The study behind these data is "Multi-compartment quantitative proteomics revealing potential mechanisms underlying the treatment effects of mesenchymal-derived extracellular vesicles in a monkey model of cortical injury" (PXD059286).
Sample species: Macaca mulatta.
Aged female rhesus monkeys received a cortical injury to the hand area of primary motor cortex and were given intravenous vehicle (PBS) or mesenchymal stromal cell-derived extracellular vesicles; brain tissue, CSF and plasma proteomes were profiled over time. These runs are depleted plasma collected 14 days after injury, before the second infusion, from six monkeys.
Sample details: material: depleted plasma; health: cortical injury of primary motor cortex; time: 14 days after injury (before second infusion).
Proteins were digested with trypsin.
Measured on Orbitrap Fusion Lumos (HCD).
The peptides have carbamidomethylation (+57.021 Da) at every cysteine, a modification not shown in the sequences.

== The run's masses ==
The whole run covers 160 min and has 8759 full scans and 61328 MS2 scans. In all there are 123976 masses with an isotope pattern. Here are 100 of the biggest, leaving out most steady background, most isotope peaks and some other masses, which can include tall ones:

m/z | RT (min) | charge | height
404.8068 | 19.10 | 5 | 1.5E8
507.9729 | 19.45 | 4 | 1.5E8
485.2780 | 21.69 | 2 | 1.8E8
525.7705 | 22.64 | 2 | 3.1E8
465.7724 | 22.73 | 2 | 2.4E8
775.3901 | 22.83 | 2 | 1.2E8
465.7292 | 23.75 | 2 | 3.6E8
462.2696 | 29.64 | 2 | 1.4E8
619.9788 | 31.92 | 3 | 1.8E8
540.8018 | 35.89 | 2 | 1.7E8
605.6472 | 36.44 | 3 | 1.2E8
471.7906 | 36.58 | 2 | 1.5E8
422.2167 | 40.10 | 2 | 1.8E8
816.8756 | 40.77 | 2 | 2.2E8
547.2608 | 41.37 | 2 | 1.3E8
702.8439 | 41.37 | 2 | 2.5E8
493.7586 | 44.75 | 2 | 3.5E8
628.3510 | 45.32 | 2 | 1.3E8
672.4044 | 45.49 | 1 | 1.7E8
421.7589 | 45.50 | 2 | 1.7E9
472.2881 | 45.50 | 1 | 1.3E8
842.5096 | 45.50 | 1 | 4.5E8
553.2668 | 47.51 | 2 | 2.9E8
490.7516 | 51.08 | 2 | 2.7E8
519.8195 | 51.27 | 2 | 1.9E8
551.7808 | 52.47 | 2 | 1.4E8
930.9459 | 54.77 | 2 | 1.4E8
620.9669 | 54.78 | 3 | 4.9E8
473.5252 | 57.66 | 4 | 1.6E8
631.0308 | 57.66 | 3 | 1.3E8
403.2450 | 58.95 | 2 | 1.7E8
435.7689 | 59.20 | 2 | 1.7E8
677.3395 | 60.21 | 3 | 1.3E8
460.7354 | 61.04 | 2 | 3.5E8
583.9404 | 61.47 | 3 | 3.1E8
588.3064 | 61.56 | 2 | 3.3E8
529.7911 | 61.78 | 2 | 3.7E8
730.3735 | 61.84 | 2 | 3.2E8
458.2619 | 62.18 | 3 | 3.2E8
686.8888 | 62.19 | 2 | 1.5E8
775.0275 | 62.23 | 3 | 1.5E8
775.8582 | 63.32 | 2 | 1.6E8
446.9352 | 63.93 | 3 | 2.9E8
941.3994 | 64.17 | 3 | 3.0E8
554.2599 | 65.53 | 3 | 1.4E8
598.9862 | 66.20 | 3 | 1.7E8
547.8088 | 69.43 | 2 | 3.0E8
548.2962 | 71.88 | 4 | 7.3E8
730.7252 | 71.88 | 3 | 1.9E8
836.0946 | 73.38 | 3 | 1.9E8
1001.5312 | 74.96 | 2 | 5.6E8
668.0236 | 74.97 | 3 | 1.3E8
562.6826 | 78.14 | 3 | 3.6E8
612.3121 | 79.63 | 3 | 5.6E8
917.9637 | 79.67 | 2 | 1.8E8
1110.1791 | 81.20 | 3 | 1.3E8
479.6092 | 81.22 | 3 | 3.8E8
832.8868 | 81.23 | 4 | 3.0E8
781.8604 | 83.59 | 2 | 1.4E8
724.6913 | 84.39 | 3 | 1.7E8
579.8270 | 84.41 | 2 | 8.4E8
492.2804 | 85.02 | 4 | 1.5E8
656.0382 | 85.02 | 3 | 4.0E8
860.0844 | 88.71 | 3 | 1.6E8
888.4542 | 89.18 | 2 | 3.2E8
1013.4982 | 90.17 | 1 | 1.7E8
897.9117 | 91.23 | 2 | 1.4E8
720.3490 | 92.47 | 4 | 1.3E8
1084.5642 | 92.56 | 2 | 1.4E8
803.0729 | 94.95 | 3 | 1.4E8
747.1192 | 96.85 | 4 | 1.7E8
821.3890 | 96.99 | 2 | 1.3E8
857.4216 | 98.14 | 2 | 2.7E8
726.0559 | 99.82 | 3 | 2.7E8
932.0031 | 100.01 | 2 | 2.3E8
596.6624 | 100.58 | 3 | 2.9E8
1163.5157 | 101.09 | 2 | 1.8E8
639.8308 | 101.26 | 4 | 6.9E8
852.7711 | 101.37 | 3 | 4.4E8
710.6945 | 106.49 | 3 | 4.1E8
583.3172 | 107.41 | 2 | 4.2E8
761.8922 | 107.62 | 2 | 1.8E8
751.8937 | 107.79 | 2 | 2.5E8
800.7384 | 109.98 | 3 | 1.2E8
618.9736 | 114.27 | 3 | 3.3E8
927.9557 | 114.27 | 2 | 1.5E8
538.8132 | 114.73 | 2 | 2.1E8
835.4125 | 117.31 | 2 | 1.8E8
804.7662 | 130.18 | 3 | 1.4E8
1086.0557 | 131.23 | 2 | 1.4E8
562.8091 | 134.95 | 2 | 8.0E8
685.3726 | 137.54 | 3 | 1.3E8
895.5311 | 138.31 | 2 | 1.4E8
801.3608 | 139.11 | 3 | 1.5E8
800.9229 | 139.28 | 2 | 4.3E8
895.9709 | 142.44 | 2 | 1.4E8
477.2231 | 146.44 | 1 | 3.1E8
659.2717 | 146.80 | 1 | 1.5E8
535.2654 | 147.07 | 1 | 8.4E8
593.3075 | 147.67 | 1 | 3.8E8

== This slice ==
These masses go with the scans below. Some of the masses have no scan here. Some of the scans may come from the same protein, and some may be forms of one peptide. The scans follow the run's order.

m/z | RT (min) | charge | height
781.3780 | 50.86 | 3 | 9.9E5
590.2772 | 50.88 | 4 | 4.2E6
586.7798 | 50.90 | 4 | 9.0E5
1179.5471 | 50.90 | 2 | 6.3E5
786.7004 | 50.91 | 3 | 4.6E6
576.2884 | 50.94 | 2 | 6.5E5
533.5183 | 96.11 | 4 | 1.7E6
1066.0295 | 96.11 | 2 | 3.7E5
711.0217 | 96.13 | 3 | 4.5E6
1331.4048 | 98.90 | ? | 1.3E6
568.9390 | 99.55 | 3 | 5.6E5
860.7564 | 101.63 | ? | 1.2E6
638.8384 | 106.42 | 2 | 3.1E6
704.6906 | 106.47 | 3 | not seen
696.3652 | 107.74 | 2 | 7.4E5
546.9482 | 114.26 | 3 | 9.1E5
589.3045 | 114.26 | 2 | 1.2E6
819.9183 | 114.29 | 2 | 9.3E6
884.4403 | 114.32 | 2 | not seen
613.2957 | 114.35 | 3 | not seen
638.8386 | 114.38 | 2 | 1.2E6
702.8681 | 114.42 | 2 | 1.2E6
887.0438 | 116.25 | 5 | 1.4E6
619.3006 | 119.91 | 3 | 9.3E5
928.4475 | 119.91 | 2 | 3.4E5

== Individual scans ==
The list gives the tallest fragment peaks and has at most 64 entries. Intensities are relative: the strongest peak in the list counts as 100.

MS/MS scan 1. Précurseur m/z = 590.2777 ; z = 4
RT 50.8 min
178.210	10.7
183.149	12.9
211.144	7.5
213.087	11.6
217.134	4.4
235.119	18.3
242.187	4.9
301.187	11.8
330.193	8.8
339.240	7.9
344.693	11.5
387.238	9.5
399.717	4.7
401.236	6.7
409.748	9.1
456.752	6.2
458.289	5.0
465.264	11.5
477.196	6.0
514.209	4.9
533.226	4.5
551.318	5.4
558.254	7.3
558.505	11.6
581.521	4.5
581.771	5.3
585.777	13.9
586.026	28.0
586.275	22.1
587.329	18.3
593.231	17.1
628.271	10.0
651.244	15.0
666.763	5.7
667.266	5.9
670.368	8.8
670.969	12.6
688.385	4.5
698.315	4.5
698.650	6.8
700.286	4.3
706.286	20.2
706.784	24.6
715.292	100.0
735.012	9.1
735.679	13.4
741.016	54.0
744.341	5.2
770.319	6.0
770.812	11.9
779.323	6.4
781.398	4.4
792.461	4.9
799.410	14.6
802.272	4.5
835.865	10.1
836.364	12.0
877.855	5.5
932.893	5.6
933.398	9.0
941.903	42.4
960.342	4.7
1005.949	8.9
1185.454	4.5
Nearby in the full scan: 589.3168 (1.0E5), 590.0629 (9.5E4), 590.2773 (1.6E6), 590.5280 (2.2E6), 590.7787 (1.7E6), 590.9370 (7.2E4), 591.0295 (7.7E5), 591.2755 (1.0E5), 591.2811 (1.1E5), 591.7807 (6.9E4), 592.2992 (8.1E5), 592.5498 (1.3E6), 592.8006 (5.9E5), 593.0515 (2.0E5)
Matches:
- HPLKPDIQPFPQSASESCPGK, carrying a calcium ion in place of two protons (+37.947 Da) at an undetermined site	90%
Matched peaks: 183.149: internal PL-CO, 211.144: internal PL, 213.087: internal PD, 235.119: b2, 242.187: internal LK, 301.187: y3, 330.193: b3-H2O, 339.240: internal PLK, 344.693: b6^2, 401.236: b7^2, 456.752: b8-NH3^2, 458.289: b4-H2O, 465.264: b8^2, 551.318: internal PLKPD, 585.777: parent-H2O^4, 586.026: parent-NH3^4, 586.275: parent-NH3^4 M+1, 587.329: b10^2, 593.231: y11^2, 666.763: y12^2, 667.266: y12^2 M+1, 670.368: b6-H2O, 670.969: y18^3, 688.385: b6, 706.286: y13-H2O^2, 706.784: y13-NH3^2, 715.292: y13^2, 741.016: y20^3, 770.319: y14-H2O^2, 770.812: y14-NH3^2, 779.323: y14^2, 802.272: y7, 835.865: y15^2, 836.364: y15^2 M+1, 932.893: y17-H2O^2, 933.398: y17-NH3^2, 941.903: y17^2, 960.342: y9, 1005.949: y18^2, 1185.454: y11

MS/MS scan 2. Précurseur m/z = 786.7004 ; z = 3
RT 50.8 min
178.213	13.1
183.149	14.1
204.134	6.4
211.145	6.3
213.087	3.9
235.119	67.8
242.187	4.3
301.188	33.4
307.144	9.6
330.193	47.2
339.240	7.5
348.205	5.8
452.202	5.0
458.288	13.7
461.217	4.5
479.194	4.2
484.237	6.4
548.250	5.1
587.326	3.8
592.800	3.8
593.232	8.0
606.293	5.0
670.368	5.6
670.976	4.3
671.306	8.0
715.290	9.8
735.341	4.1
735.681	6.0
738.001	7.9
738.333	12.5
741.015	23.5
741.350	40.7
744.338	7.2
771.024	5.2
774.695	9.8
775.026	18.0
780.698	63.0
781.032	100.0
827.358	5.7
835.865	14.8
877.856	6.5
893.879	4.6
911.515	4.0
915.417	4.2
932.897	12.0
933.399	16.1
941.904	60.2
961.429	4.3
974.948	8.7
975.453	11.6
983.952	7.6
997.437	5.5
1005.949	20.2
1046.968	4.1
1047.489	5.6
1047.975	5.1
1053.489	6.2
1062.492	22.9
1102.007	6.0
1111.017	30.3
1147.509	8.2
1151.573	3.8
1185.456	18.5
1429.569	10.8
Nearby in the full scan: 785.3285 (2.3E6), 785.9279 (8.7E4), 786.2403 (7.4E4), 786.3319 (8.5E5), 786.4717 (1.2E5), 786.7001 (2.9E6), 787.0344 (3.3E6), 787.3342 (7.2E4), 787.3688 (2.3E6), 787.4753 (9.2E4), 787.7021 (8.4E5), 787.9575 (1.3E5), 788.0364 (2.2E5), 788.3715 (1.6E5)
The same neutral mass as scan 1, in a different charge state and at about the same time. Shared peaks include that scan's y3, y11, y11^2, y13^2, y15^2, y17^2, y18^2 and y20^3.
Matches:
- HPLKPDIQPFPQSASESCPGK plus a calcium ion in place of two protons (+37.947 Da), site not determined	90%
Matched peaks: 183.149: internal PL-CO, 204.134: y2, 211.145: internal PL, 213.087: internal PD, 235.119: b2, 242.187: internal LK, 301.188: y3, 330.193: b3-H2O, 339.240: internal PLK, 348.205: b3, 458.288: b4-H2O, 461.217: y4, 548.250: y5, 587.326: b10^2, 593.232: y11^2, 670.368: b6-H2O, 715.290: y13^2, 741.015: y20^3, 741.350: y20^3 M+1, 780.698: parent-H2O^3, 781.032: parent-NH3^3, 835.865: y15^2, 911.515: b8-H2O, 932.897: y17-H2O^2, 933.399: y17-NH3^2, 941.904: y17^2, 997.437: y18-NH3^2, 1005.949: y18^2, 1053.489: y19-H2O^2, 1062.492: y19^2, 1102.007: y20-H2O^2, 1111.017: y20^2, 1185.456: y11, 1429.569: y13

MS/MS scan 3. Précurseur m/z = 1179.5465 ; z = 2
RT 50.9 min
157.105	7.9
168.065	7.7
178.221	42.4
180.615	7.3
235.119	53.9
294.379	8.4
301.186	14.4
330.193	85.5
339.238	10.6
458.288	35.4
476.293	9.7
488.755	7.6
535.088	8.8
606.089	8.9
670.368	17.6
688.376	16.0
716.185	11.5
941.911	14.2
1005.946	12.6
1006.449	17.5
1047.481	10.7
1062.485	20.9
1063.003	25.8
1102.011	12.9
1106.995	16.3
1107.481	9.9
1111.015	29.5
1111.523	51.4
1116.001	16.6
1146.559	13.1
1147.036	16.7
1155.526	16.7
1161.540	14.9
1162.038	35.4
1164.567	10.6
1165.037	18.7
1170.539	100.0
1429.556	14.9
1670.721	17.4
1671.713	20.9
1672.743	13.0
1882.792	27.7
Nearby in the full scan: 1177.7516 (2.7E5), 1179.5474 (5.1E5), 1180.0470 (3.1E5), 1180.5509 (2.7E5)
Matches:
- HPLKPDIQPFPQSASESCPGK and a calcium ion in place of two protons (+37.947 Da), position not fixed by the fragments	40%
Matched peaks: 235.119: b2, 301.186: y3, 330.193: b3-H2O, 339.238: internal PLK, 458.288: b4-H2O, 476.293: b4, 670.368: b6-H2O, 688.376: b6, 941.911: y17^2, 1005.946: y18^2, 1006.449: y18^2 M+1, 1062.485: y19^2, 1102.011: y20-H2O^2, 1111.015: y20^2, 1111.523: y20^2 M+1, 1170.539: parent-H2O^2, 1429.556: y13, 1670.721: y15, 1671.713: y15 M+1, 1882.792: y17

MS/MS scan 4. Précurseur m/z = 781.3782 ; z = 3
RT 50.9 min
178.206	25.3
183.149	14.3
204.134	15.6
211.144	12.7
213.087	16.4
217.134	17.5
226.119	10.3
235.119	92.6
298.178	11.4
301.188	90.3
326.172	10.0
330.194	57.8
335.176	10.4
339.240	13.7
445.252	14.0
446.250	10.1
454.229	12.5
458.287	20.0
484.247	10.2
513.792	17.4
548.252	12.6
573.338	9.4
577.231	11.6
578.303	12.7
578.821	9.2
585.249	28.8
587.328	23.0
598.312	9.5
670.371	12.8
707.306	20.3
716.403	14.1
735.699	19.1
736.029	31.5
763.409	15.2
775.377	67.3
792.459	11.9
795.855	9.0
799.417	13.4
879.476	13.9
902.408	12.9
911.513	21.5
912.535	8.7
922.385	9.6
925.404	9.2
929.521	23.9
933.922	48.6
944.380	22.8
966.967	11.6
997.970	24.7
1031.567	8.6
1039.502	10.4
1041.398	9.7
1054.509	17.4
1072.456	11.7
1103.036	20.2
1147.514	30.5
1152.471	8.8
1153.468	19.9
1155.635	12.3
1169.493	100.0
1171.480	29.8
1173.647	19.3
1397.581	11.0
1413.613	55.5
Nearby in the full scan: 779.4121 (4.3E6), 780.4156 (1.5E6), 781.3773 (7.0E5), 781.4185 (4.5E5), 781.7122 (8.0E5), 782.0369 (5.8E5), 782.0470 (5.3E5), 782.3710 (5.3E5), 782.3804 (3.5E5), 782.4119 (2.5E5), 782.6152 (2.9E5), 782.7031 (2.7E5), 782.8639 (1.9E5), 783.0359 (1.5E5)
Compared with scan 2, this peptide measures about 15.97 Da lighter. The peaks in common include scan 2's b2, b10^2, y2, y3 and y5. Moved by the same mass, divided by the ion's charge: that scan's y11 to 1169.493, y11^2 to 585.249, y13 to 1413.613, y13^2 to 707.306, y17^2 to 933.922.
Matches:
- HPLKPDIQPFPQSASESCPGK and a sodium ion in place of a proton (+21.982 Da), position not fixed by the fragments	90%
Matched peaks: 183.149: internal PL-CO, 204.134: y2, 211.144: internal PL, 213.087: internal PD, 226.119: internal QP, 235.119: b2, 301.188: y3, 326.172: internal PDI, 330.194: b3-H2O, 339.240: internal PLK, 454.229: internal PDIQ, 458.287: b4-H2O, 513.792: b9^2, 548.252: y5, 585.249: y11^2, 587.328: b10^2, 670.371: b6-H2O, 707.306: y13^2, 735.699: y20^3, 736.029: y20^3 M+1, 775.377: parent-H2O^3, 911.513: b8-H2O, 925.404: y17-NH3^2, 929.521: b8, 933.922: y17^2, 944.380: y9, 997.970: y18^2, 1054.509: y19^2, 1103.036: y20^2, 1152.471: y11-NH3, 1155.635: b10-H2O, 1169.493: y11, 1173.647: b10, 1413.613: y13

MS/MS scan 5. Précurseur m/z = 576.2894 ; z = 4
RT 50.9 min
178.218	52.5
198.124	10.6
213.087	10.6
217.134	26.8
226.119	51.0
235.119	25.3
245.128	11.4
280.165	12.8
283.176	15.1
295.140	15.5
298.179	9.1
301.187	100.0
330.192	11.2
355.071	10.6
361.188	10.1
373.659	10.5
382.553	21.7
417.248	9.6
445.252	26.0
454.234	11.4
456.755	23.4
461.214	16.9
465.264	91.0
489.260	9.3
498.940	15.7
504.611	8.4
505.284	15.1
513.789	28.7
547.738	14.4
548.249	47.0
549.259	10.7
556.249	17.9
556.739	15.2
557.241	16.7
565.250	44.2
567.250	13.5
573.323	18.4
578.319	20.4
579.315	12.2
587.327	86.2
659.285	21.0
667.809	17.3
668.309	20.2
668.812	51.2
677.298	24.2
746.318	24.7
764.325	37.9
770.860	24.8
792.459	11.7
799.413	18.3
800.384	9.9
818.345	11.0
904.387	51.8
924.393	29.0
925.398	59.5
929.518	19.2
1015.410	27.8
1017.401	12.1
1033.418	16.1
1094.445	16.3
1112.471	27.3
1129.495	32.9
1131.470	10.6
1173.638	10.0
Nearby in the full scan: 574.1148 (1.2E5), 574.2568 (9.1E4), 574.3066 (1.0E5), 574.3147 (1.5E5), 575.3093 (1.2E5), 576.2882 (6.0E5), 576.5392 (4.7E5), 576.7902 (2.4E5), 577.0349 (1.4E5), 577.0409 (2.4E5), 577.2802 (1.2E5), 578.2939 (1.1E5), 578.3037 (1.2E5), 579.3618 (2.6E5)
Against scan 4, this peptide measures about 39.98 Da lighter. The peaks in common include that scan's b2, b8, b9^2, b10, b10^2, y3 and y5. Shifted by that mass, divided by the ion's charge: scan 4's y9 to 904.387, y11 to 1129.495, y11^2 to 565.250.
Matches:
- HPLKPDIQPFPQS(-18.01)ASESCPGK	80%
- HPLKPDIQPFPQSAS(-18.01)ESCPGK	5%
Same sequence; the site is what is uncertain.
Matched peaks (top candidate): 198.124: internal QP-CO, 213.087: internal PD, 217.134: internal PF-CO, 226.119: internal QP, 235.119: b2, 245.128: internal PF, 283.176: y3-H2O, 295.140: internal PQS(-18.01), 301.187: y3, 330.192: b3-H2O, 373.659: y7-H2O^2, 456.755: b8-NH3^2, 461.214: y4, 465.264: b8^2, 505.284: b9-NH3^2, 513.789: b9^2, 548.249: y5, 556.249: y11-H2O^2, 556.739: y11-NH3^2, 557.241: y11-NH3^2 M+1, 565.250: y11^2, 578.319: b10-H2O^2, 587.327: b10^2, 659.285: y6-H2O, 677.298: y6, 746.318: y7-H2O, 764.325: y7, 818.345: y8-NH3, 904.387: y9, 929.518: b8, 1015.410: y10-NH3, 1112.471: y11-NH3, 1129.495: y11, 1173.638: b10

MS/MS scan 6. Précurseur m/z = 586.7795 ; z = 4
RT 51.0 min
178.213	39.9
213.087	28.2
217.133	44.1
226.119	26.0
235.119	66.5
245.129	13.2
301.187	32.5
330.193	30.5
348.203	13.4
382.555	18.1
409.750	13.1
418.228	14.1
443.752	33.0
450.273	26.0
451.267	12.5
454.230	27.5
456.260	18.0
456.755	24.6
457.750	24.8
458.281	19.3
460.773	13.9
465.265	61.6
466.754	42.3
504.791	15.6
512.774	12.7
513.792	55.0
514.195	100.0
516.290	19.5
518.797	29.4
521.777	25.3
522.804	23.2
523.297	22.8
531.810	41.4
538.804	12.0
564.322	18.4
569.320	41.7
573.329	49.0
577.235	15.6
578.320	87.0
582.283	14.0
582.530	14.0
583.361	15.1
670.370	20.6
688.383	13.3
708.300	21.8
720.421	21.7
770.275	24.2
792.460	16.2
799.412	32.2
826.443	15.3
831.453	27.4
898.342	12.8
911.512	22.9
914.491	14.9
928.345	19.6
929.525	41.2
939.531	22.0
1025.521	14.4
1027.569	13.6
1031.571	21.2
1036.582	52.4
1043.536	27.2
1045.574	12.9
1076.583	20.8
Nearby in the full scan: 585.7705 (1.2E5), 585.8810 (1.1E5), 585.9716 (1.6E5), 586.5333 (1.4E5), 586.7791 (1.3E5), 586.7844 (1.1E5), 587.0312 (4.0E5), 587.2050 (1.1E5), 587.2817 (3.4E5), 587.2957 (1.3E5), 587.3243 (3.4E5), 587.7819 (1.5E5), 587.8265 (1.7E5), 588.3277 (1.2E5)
Matches:
- HPLKPDIQPFPQSASESCPGK and an aluminium ion in place of three protons (+23.958 Da), position not fixed by the fragments	40%
Matched peaks: 235.119: b2, 301.187: y3, 330.193: b3-H2O, 348.203: b3, 454.230: internal PDIQ, 456.260: b8-H2O^2, 456.755: b8-NH3^2, 465.265: b8^2, 504.791: b9-H2O^2, 513.792: b9^2, 577.235: y11-H2O^2, 578.320: b10-H2O^2, 582.283: parent-H2O^4, 582.530: parent-NH3^4, 670.370: b6-H2O, 688.383: b6, 708.300: y13^2, 770.275: y7-H2O, 911.512: b8-H2O, 928.345: y9-H2O, 929.525: b8

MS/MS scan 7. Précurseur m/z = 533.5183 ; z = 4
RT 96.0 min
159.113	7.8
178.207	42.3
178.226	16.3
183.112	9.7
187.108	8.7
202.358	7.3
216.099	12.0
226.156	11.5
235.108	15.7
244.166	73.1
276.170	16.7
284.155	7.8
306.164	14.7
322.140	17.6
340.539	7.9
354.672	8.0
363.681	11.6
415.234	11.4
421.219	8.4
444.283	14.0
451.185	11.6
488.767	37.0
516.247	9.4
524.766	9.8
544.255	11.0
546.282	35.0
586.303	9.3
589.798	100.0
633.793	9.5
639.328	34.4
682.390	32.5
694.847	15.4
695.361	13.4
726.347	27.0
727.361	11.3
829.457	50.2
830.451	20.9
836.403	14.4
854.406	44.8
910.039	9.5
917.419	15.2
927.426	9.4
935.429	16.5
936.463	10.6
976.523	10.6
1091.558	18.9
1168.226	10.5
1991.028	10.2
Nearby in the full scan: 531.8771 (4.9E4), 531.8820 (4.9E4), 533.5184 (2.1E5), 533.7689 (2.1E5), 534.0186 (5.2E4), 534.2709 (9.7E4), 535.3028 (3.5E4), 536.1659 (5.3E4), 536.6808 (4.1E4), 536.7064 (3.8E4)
Matches:
- FKSEFSQVSN(+0.98)FFTHSLPK	99%
Matched peaks: 159.113: internal VS-CO, 187.108: internal VS, 216.099: internal SQ, 226.156: y2-H2O, 235.108: internal FS, 244.166: y2, 276.170: b2, 354.672: b6-H2O^2, 363.681: b6^2, 415.234: y7^2, 444.283: y4, 451.185: internal SEFS, 488.767: y8^2, 546.282: y9^2, 589.798: y10^2, 639.328: y11^2, 682.390: y6, 694.847: y12-NH3^2, 726.347: b6, 829.457: y7, 836.403: b7-H2O, 854.406: b7, 976.523: y8, 1091.558: y9

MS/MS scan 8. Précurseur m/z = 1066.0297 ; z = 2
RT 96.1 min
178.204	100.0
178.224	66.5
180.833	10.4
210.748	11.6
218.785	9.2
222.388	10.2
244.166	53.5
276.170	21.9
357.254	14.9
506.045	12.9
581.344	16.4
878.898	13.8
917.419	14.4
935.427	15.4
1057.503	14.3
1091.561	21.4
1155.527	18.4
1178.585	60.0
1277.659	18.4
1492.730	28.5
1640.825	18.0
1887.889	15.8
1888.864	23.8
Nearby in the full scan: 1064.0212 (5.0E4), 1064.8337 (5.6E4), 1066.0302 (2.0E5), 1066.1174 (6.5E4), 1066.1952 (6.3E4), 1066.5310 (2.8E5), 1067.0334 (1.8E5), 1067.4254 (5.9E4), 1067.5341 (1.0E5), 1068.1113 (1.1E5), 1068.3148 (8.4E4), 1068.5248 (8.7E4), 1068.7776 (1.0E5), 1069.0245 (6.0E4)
Same neutral mass as scan 7, at another charge and at about the same time. Recurring here: scan 7's b2, y2 and y9.
Matches:
- FKSEFSQVSN(+0.98)FFTHSLPK	95%
Matched peaks: 244.166: y2, 276.170: b2, 357.254: y3, 581.344: y5, 878.898: b15-H2O^2, 935.427: b16-H2O^2, 1057.503: parent-NH3^2, 1091.561: y9, 1155.527: b10, 1178.585: y10, 1277.659: y11, 1492.730: y13, 1887.889: b16

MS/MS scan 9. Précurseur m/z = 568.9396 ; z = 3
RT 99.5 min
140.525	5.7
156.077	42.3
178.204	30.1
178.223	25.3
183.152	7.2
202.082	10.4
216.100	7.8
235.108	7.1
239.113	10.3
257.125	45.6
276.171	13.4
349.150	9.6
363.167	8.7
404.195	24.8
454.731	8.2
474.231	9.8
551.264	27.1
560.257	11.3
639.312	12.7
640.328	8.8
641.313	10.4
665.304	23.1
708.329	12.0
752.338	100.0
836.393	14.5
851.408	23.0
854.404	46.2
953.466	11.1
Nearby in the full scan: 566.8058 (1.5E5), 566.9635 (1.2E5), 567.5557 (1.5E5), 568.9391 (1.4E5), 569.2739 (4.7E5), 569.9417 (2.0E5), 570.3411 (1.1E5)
Compared with scan 7, the neutral mass is about 426.25 Da lighter. Recurring here: that scan's b2 and b7. Moved by the same mass: that scan's y9 to 665.304 (y5 here).
Matches:
- FKSEFSQVSNFFTH	99%
Matched peaks: 156.077: y1, 202.082: internal SN, 216.100: internal SQ, 235.108: internal FS, 239.113: y2-H2O, 257.125: y2, 276.171: b2, 349.150: internal SNF, 363.167: internal FSQ, 404.195: y3, 474.231: b4-H2O, 551.264: y4, 639.312: b5, 665.304: y5, 708.329: b6-H2O, 752.338: y6, 836.393: b7-H2O, 851.408: y7, 854.404: b7, 953.466: b8

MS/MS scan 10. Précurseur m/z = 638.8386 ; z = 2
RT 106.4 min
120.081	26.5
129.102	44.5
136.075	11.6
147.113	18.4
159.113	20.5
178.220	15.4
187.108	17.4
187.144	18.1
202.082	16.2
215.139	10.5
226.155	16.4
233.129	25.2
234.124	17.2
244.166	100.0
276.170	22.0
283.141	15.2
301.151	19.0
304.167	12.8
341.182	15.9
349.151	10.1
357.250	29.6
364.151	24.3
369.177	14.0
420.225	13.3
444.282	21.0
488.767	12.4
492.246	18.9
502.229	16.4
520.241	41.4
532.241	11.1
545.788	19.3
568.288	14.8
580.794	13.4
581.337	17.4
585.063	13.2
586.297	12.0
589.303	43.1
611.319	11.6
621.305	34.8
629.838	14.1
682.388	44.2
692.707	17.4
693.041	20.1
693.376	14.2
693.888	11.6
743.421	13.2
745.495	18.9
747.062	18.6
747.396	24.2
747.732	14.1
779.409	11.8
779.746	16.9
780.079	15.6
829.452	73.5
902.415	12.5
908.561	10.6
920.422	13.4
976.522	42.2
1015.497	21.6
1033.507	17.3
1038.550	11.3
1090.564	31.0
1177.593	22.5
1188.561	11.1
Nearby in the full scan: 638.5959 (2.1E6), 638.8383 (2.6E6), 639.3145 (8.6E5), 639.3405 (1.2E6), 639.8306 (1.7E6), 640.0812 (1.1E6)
Against scan 7, this peptide measures about 854.38 Da lighter. The peaks in common include scan 7's y2, y4, y6, y7, y8 and y8^2.
Matches:
- VSNFFTHSLPK	99%
Matched peaks: 120.081: immonium F, 129.102: y1-H2O, 147.113: y1, 159.113: a2, 187.108: b2, 202.082: internal SN, 226.155: y2-H2O, 244.166: y2, 283.141: b3-H2O, 301.151: b3, 349.151: internal SNF, 357.250: y3, 444.282: y4, 488.767: y8^2, 545.788: y9^2, 580.794: y10-NH3^2, 581.337: y5, 589.303: y10^2, 629.838: parent-H2O^2, 682.388: y6, 829.452: y7, 902.415: b8-H2O, 920.422: b8, 976.522: y8, 1015.497: b9-H2O, 1033.507: b9, 1090.564: y9, 1177.593: y10

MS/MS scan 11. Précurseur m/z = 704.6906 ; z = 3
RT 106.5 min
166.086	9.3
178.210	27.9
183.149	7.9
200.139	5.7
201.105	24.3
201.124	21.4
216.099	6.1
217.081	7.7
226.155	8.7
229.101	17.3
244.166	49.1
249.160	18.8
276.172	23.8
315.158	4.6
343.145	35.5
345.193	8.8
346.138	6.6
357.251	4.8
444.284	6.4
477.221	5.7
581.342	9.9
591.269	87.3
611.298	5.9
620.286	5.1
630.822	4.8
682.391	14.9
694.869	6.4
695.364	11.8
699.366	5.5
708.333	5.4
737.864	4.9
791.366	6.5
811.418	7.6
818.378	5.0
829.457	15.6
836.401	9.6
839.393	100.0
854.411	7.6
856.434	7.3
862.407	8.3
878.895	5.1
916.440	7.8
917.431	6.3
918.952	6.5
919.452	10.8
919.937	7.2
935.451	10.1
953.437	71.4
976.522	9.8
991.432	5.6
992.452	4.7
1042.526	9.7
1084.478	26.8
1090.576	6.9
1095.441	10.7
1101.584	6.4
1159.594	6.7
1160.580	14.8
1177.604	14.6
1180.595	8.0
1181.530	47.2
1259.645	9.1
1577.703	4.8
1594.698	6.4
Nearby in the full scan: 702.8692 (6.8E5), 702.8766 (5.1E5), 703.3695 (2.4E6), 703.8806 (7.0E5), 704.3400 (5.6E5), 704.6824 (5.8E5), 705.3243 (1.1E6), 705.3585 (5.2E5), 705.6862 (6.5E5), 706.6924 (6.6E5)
Matches:
- FKS(-18.01)EFSQVSNFFTHSLPK	40%
- FKSEFS(-18.01)QVSNFFTHSLPK	30%
- FKSE(-18.01)FSQVSNFFTHSLPK	15%
Same sequence; the site is what is uncertain.
Matched peaks (top candidate): 226.155: y2-H2O, 244.166: y2, 276.172: b2, 345.193: b3, 346.138: internal S(-18.01)EF, 357.251: y3, 444.284: y4, 581.342: y5, 682.391: y6, 708.333: b6, 737.864: y13-NH3^2, 818.378: b7-H2O, 829.457: y7, 836.401: b7, 918.952: y16^2, 919.452: y16^2 M+1, 976.522: y8, 1090.576: y9, 1159.594: y10-H2O, 1160.580: y10-NH3, 1177.604: y10, 1259.645: y11-NH3

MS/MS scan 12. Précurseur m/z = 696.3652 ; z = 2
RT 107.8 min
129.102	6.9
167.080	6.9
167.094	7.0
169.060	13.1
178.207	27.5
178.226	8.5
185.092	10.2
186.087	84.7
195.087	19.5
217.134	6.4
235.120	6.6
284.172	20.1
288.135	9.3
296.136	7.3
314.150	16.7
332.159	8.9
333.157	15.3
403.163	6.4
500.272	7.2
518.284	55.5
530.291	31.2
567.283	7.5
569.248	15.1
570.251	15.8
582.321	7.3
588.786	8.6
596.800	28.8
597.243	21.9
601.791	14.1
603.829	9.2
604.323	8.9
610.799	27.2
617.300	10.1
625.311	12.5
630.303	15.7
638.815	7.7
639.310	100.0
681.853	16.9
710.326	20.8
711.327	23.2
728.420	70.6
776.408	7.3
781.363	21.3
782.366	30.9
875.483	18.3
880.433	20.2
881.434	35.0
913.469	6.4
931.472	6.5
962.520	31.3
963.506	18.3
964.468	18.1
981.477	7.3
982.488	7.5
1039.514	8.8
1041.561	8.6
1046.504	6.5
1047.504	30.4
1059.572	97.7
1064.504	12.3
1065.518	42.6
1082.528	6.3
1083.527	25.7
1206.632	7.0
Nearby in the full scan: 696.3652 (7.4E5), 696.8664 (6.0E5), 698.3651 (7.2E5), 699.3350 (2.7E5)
Matches:
- ANFPSFPLPHHK	99%
Matched peaks: 129.102: y1-H2O, 169.060: b2-NH3, 186.087: b2, 284.172: y2, 314.150: internal FPS-H2O, 332.159: internal FPS, 333.157: b3, 500.272: y4-H2O, 518.284: y4, 530.291: y9^2, 603.829: y10^2, 728.420: y6, 875.483: y7, 962.520: y8, 1041.561: y9-H2O, 1059.572: y9, 1206.632: y10

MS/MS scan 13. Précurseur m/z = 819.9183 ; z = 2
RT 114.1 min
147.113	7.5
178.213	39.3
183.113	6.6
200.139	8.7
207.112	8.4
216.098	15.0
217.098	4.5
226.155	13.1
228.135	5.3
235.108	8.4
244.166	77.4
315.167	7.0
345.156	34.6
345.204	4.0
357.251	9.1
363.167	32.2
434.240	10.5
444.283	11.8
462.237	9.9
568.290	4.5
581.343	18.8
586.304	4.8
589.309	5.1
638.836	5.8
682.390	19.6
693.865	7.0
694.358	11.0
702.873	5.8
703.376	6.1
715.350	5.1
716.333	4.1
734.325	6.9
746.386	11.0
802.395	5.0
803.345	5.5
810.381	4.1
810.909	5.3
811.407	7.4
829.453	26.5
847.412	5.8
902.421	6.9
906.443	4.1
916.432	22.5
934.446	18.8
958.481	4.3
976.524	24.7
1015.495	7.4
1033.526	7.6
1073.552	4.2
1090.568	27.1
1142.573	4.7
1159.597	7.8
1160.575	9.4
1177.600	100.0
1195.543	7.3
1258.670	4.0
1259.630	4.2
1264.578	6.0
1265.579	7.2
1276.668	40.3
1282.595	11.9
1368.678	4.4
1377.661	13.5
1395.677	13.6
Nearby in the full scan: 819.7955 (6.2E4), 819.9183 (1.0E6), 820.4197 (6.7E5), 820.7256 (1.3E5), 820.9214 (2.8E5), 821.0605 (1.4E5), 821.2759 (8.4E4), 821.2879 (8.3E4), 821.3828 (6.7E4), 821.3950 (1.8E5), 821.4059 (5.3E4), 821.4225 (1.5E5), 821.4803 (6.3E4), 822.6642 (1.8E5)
Compared with scan 10, the neutral mass is about 362.16 Da heavier. Recurring here: scan 10's y4, y5, y6, y7, y8, y9, y10 and y10^2. Moved by the same mass: that scan's b8 to 1282.595 (b11 here), b9 to 1395.677 (b12 here).
Matches:
- FSQVSNFFTHSLPK	99%
Matched peaks: 147.113: y1, 200.139: internal QV-CO, 207.112: a2, 216.098: internal SQ, 217.098: b2-H2O, 226.155: y2-H2O, 228.135: internal QV, 235.108: b2, 244.166: y2, 315.167: internal SQV, 345.156: b3-H2O, 357.251: y3, 363.167: b3, 434.240: a4, 444.283: y4, 462.237: b4, 581.343: y5, 589.309: y10^2, 638.836: y11^2, 682.390: y6, 693.865: y12-H2O^2, 694.358: y12-NH3^2, 702.873: y12^2, 703.376: y12^2 M+1, 746.386: y13^2, 810.381: b7, 810.909: parent-H2O^2, 811.407: parent-NH3^2, 829.453: y7, 976.524: y8, 1073.552: y9-NH3, 1090.568: y9, 1159.597: y10-H2O, 1160.575: y10-NH3, 1177.600: y10, 1195.543: b10, 1258.670: y11-H2O, 1259.630: y11-NH3, 1264.578: b11-H2O, 1265.579: b11-NH3, 1276.668: y11, 1282.595: b11, 1377.661: b12-H2O, 1395.677: b12

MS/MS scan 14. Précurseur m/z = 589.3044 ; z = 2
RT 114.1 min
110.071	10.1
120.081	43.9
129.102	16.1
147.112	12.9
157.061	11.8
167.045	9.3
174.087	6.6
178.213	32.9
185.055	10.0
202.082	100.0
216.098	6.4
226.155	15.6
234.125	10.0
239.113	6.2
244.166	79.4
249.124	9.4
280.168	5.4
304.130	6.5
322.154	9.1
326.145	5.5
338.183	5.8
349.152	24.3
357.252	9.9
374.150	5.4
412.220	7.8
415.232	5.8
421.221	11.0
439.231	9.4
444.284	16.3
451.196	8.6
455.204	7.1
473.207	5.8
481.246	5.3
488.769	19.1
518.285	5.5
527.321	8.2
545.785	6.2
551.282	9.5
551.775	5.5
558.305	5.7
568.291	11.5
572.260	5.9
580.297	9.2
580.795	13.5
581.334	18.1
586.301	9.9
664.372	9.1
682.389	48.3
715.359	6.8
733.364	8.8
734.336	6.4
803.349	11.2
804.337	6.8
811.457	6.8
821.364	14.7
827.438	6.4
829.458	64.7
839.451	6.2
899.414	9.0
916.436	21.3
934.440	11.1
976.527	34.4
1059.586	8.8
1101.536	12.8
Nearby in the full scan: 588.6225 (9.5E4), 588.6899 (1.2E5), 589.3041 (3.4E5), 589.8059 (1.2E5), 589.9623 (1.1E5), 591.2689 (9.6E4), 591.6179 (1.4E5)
Compared with scan 10, this peptide measures about 99.07 Da lighter. The peaks in common include scan 10's y3, y4, y5, y6, y7, y8, y8^2 and y9^2. Shifted by that mass: that scan's b3 to 202.082 (b2 here), b8 to 821.364 (b7 here), b9 to 934.440 (b8 here).
Matches:
- SNFFTHSLPK	99%
Matched peaks: 110.071: immonium H, 120.081: immonium F, 129.102: y1-H2O, 147.112: y1, 174.087: a2, 185.055: b2-NH3, 202.082: b2, 226.155: y2-H2O, 239.113: internal TH, 244.166: y2, 249.124: internal FT, 326.145: internal THS, 338.183: internal HSL, 349.152: b3, 357.252: y3, 415.232: y7^2, 439.231: internal THSL, 444.284: y4, 488.769: y8^2, 545.785: y9^2, 580.297: parent-H2O^2, 580.795: parent-NH3^2, 581.334: y5, 664.372: y6-H2O, 682.389: y6, 734.336: b6, 803.349: b7-H2O, 804.337: b7-NH3, 811.457: y7-H2O, 821.364: b7, 829.458: y7, 916.436: b8-H2O, 934.440: b8, 976.527: y8

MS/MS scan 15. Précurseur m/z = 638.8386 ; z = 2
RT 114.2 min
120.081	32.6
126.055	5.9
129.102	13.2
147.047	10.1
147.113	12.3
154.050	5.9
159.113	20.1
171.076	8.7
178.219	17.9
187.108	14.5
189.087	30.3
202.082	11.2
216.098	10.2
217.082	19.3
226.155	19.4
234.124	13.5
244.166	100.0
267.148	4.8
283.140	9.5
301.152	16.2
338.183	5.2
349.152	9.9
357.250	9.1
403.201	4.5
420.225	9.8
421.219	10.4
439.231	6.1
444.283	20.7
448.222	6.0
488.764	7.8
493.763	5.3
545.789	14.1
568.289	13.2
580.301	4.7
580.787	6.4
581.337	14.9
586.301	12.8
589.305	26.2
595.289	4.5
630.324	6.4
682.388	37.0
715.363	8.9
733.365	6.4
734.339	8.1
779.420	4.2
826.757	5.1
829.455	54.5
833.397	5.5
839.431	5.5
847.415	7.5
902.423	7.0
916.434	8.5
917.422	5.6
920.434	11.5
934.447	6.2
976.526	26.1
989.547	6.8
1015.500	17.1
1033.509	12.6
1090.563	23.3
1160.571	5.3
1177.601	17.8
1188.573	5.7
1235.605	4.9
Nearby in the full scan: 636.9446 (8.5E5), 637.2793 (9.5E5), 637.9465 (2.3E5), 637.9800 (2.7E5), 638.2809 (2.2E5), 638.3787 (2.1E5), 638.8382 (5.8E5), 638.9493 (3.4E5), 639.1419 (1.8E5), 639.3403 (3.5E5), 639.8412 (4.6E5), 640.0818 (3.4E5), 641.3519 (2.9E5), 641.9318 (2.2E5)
The same precursor as scan 10, but 8 min later. Shared peaks include that scan's y6, y7, y8, y8^2, y9, y9^2, y10 and y10^2.
Matches:
- VSNFFTHSLPK	99%
Matched peaks: 120.081: immonium F, 129.102: y1-H2O, 147.113: y1, 159.113: a2, 187.108: b2, 202.082: internal SN, 226.155: y2-H2O, 244.166: y2, 283.140: b3-H2O, 301.152: b3, 338.183: internal HSL, 349.152: internal SNF, 357.250: y3, 420.225: a4, 439.231: internal THSL, 444.283: y4, 448.222: b4, 488.764: y8^2, 545.789: y9^2, 580.301: y10-H2O^2, 580.787: y10-NH3^2, 581.337: y5, 589.305: y10^2, 595.289: b5, 630.324: parent-NH3^2, 682.388: y6, 829.455: y7, 833.397: b7, 902.423: b8-H2O, 920.434: b8, 976.526: y8, 1015.500: b9-H2O, 1033.509: b9, 1090.563: y9, 1160.571: y10-NH3, 1177.601: y10

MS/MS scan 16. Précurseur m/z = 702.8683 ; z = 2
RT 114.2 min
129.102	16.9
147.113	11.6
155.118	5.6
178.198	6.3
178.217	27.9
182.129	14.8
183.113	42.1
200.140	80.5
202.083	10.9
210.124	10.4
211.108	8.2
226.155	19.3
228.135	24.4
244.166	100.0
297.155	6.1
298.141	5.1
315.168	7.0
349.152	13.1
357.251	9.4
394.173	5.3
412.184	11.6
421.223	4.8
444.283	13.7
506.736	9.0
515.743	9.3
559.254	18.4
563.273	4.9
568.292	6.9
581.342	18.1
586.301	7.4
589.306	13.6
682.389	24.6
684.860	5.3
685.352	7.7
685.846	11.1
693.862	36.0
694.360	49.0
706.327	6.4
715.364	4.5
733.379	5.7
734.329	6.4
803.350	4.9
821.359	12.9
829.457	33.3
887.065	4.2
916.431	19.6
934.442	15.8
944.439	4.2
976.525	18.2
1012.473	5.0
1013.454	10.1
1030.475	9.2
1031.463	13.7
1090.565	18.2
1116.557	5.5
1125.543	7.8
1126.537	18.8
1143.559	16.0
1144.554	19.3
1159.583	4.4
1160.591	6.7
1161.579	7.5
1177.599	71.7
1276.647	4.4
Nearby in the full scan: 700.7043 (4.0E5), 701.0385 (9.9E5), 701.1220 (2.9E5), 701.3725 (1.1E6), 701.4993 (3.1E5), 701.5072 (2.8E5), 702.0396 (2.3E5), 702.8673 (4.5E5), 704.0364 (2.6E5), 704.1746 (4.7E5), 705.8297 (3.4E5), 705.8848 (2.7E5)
Relative to scan 10, this peptide measures about 128.06 Da heavier. The peaks in common include that scan's y4, y5, y6, y7, y8, y9, y10 and y10^2. Moved by the same mass: scan 10's b2 to 315.168 (b3 here), b9 to 1161.579 (b10 here).
Matches:
- QVSNFFTHSLPK	99%
Matched peaks: 129.102: y1-H2O, 147.113: y1, 200.140: a2, 202.083: internal SN, 210.124: b2-H2O, 211.108: b2-NH3, 226.155: y2-H2O, 228.135: b2, 244.166: y2, 297.155: b3-H2O, 298.141: b3-NH3, 315.168: b3, 349.152: internal SNF, 357.251: y3, 412.184: b4-NH3, 444.283: y4, 515.743: b9-H2O^2, 559.254: b5-NH3, 581.342: y5, 589.306: y10^2, 682.389: y6, 693.862: parent-H2O^2, 694.360: parent-NH3^2, 706.327: b6-NH3, 829.457: y7, 944.439: b8-NH3, 976.525: y8, 1030.475: b9-H2O, 1031.463: b9-NH3, 1090.565: y9, 1143.559: b10-H2O, 1144.554: b10-NH3, 1159.583: y10-H2O, 1161.579: b10, 1177.599: y10

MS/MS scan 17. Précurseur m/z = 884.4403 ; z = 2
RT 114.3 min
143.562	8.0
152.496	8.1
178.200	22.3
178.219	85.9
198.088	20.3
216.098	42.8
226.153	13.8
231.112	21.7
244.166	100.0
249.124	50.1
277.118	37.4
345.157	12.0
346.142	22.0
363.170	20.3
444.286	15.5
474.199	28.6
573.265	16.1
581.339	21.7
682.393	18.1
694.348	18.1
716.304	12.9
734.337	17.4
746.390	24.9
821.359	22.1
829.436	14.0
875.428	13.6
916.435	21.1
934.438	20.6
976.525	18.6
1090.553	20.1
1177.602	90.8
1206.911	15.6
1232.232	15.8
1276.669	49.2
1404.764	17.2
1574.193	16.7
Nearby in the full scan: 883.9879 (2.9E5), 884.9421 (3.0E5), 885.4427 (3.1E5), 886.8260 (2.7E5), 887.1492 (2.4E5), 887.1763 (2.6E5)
Against scan 13, the neutral mass is about 129.04 Da heavier. Shared peaks include scan 13's y2, y4, y5, y6, y8, y10, y11 and y13^2.
Matches:
- EFSQVSNFFTHSLPK	99%
Matched peaks: 198.088: internal SQ-H2O, 216.098: internal SQ, 226.153: y2-H2O, 244.166: y2, 249.124: a2, 277.118: b2, 346.142: b3-H2O, 444.286: y4, 474.199: b4-H2O, 573.265: b5-H2O, 581.339: y5, 682.393: y6, 694.348: y12-NH3^2, 746.390: y13^2, 875.428: parent-H2O^2, 976.525: y8, 1177.602: y10, 1276.669: y11

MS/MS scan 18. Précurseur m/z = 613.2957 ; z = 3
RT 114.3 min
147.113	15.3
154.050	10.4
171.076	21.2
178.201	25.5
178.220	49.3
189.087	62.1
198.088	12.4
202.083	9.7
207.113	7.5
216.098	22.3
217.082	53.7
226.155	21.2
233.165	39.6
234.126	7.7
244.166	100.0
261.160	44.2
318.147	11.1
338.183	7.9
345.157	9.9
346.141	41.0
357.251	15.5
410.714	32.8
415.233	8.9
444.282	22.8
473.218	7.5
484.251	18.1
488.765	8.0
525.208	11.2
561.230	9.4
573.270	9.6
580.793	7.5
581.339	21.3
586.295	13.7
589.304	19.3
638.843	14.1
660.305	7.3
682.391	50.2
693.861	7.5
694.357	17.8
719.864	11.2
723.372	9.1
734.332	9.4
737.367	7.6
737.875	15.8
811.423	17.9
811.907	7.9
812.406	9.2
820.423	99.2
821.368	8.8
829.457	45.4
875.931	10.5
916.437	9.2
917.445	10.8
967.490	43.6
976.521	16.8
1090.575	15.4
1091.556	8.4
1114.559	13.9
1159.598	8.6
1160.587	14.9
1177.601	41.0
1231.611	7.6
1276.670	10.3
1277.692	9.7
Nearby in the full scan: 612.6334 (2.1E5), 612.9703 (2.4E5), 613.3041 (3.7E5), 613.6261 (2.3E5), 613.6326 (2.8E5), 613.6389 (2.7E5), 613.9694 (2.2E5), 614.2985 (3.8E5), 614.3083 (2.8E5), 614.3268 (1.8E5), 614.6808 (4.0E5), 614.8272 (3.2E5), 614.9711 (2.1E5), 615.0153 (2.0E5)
Compared with scan 17, this peptide measures about 70.00 Da heavier. The peaks in common include that scan's y2, y4, y5, y6, y8, y10 and y11.
Matches:
- SEFSQ(-17.03)VSNFFTHSLPK	75%
Matched peaks: 147.113: y1, 189.087: a2, 202.083: internal SN, 217.082: b2, 226.155: y2-H2O, 244.166: y2, 338.183: internal HSL, 346.141: b3-H2O, 357.251: y3, 415.233: y7^2, 444.282: y4, 473.218: internal FTHS, 488.765: y8^2, 580.793: y10-NH3^2, 581.339: y5, 589.304: y10^2, 638.843: y11^2, 682.391: y6, 694.357: y12^2, 737.875: y13^2, 829.457: y7, 875.931: y15^2, 976.521: y8, 1090.575: y9, 1159.598: y10-H2O, 1160.587: y10-NH3, 1177.601: y10, 1276.670: y11

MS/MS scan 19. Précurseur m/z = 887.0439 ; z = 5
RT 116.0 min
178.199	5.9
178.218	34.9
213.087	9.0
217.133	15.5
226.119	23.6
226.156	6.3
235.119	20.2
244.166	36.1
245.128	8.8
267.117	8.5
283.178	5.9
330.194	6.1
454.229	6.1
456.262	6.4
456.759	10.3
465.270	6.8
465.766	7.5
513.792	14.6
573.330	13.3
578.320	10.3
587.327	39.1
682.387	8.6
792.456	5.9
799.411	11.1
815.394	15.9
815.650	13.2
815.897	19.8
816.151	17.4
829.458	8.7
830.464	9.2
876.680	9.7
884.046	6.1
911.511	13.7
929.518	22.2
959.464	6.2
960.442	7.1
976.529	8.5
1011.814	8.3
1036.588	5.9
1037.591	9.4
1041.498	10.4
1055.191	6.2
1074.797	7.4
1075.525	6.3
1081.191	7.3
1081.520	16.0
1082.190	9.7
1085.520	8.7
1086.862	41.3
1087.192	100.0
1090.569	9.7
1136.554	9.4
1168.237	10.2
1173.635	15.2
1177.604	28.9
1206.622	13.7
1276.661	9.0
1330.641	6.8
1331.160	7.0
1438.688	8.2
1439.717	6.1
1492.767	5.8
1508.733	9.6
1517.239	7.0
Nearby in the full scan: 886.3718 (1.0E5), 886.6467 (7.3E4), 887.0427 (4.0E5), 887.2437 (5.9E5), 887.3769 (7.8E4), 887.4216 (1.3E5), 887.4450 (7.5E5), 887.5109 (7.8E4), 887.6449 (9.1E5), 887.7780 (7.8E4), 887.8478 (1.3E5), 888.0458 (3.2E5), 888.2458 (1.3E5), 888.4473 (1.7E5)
Compared with scan 17, this peptide measures about 2663.32 Da heavier. Recurring here: scan 17's y2, y6, y8, y10 and y11.
Matches:
- HPLKPDIQPFPQSASESCPGKFKSEFSQVSNFFTHSLPK	90%
Matched peaks: 213.087: internal PD, 217.133: internal PF-CO, 226.119: internal QP, 226.156: y2-H2O, 235.119: b2, 244.166: y2, 245.128: internal PF, 283.178: internal PGK, 330.194: b3-H2O, 454.229: internal PDIQ, 456.262: b8-H2O^2, 456.759: b8-NH3^2, 465.270: b8^2, 513.792: b9^2, 578.320: b10-H2O^2, 587.327: b10^2, 682.387: y6, 829.458: y7, 830.464: y7 M+1, 911.511: b8-H2O, 929.518: b8, 976.529: y8, 1011.814: y27^3, 1085.520: b29^3, 1086.862: y29^3, 1087.192: y29^3 M+1, 1090.569: y9, 1168.237: y31^3, 1173.635: b10, 1177.604: y10, 1206.622: y21^2, 1276.661: y11, 1508.733: y27-NH3^2, 1517.239: y27^2

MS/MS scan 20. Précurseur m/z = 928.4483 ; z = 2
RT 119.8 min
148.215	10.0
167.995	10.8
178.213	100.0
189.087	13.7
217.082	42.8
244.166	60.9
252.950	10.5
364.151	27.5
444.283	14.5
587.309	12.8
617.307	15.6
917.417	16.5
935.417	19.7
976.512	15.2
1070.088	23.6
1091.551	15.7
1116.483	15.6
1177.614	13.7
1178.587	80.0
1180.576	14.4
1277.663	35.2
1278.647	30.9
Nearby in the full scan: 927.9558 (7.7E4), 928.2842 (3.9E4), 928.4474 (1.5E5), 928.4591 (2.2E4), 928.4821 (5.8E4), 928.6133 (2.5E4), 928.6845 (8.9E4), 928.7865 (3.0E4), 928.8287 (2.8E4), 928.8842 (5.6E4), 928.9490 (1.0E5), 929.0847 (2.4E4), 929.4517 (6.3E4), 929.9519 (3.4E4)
Relative to scan 7, this peptide measures about 275.16 Da lighter. Recurring here: that scan's y2, y4 and y9.
Matches:
- SEFSQVSN(+0.98)FFTHSLPK	98%
Matched peaks: 189.087: a2, 217.082: b2, 244.166: y2, 364.151: b3, 444.283: y4, 1091.551: y9, 1178.587: y10, 1277.663: y11

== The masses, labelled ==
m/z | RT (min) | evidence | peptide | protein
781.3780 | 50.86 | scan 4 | HPLKPDIQPFPQSASESCPGK with a sodium ion in place of a proton (+21.982 Da); the site is not settled | Histidine-rich glycoprotein (G7MJ28)
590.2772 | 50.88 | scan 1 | HPLKPDIQPFPQSASESCPGK and a calcium ion in place of two protons (+37.947 Da), position not fixed by the fragments | Histidine-rich glycoprotein (G7MJ28)
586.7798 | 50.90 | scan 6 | HPLKPDIQPFPQSASESCPGK plus an aluminium ion in place of three protons (+23.958 Da), site not determined (only a guess) | Histidine-rich glycoprotein (G7MJ28), if the peptide is right
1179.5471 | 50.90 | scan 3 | HPLKPDIQPFPQSASESCPGK, carrying a calcium ion in place of two protons (+37.947 Da) at an undetermined site (only a guess) | Histidine-rich glycoprotein (G7MJ28), if the peptide is right
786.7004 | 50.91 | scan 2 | HPLKPDIQPFPQSASESCPGK with a calcium ion in place of two protons (+37.947 Da); the site is not settled | Histidine-rich glycoprotein (G7MJ28)
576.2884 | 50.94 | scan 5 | HPLKPDIQPFPQS(-18.01)ASESCPGK (site uncertain) | Histidine-rich glycoprotein (G7MJ28)
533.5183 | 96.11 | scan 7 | FKSEFSQVSN(+0.98)FFTHSLPK | Histidine-rich glycoprotein (G7MJ28)
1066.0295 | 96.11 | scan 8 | FKSEFSQVSN(+0.98)FFTHSLPK | Histidine-rich glycoprotein (G7MJ28)
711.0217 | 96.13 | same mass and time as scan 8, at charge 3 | FKSEFSQVSN(+0.98)FFTHSLPK | Histidine-rich glycoprotein (G7MJ28)
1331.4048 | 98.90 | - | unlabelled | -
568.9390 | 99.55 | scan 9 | FKSEFSQVSNFFTH | Histidine-rich glycoprotein (G7MJ28)
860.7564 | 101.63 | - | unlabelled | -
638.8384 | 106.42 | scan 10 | VSNFFTHSLPK | Histidine-rich glycoprotein (G7MJ28)
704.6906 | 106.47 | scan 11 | FKS(-18.01)EFSQVSNFFTHSLPK (site uncertain) | Histidine-rich glycoprotein (G7MJ28)
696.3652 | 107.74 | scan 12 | ANFPSFPLPHHK | Histidine-rich glycoprotein (G7MJ28)
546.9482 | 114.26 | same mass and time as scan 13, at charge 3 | FSQVSNFFTHSLPK | Histidine-rich glycoprotein (G7MJ28)
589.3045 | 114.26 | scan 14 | SNFFTHSLPK | Histidine-rich glycoprotein (G7MJ28)
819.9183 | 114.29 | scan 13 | FSQVSNFFTHSLPK | Histidine-rich glycoprotein (G7MJ28)
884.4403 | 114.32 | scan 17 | EFSQVSNFFTHSLPK | Histidine-rich glycoprotein (G7MJ28)
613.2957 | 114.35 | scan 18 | SEFSQ(-17.03)VSNFFTHSLPK (uncertain) | Histidine-rich glycoprotein (G7MJ28), if the peptide is right
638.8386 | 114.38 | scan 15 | VSNFFTHSLPK | Histidine-rich glycoprotein (G7MJ28)
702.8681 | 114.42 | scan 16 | QVSNFFTHSLPK | Histidine-rich glycoprotein (G7MJ28)
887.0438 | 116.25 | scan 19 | HPLKPDIQPFPQSASESCPGKFKSEFSQVSNFFTHSLPK | Histidine-rich glycoprotein (G7MJ28)
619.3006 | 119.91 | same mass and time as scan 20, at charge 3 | SEFSQVSN(+0.98)FFTHSLPK | Histidine-rich glycoprotein (G7MJ28)
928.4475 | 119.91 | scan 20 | SEFSQVSN(+0.98)FFTHSLPK | Histidine-rich glycoprotein (G7MJ28)

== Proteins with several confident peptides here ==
- Scans 1, 2, 4, 5, 7, 8, 9, 10, 11, 12, 13, 14, 15, 16, 17, 19 and 20: 11 peptides of Histidine-rich glycoprotein (EGK_11809, G7MJ28). These scans cover residues 470-520 of its 520 residues. Scans 3, 6 and 18 may belong here too.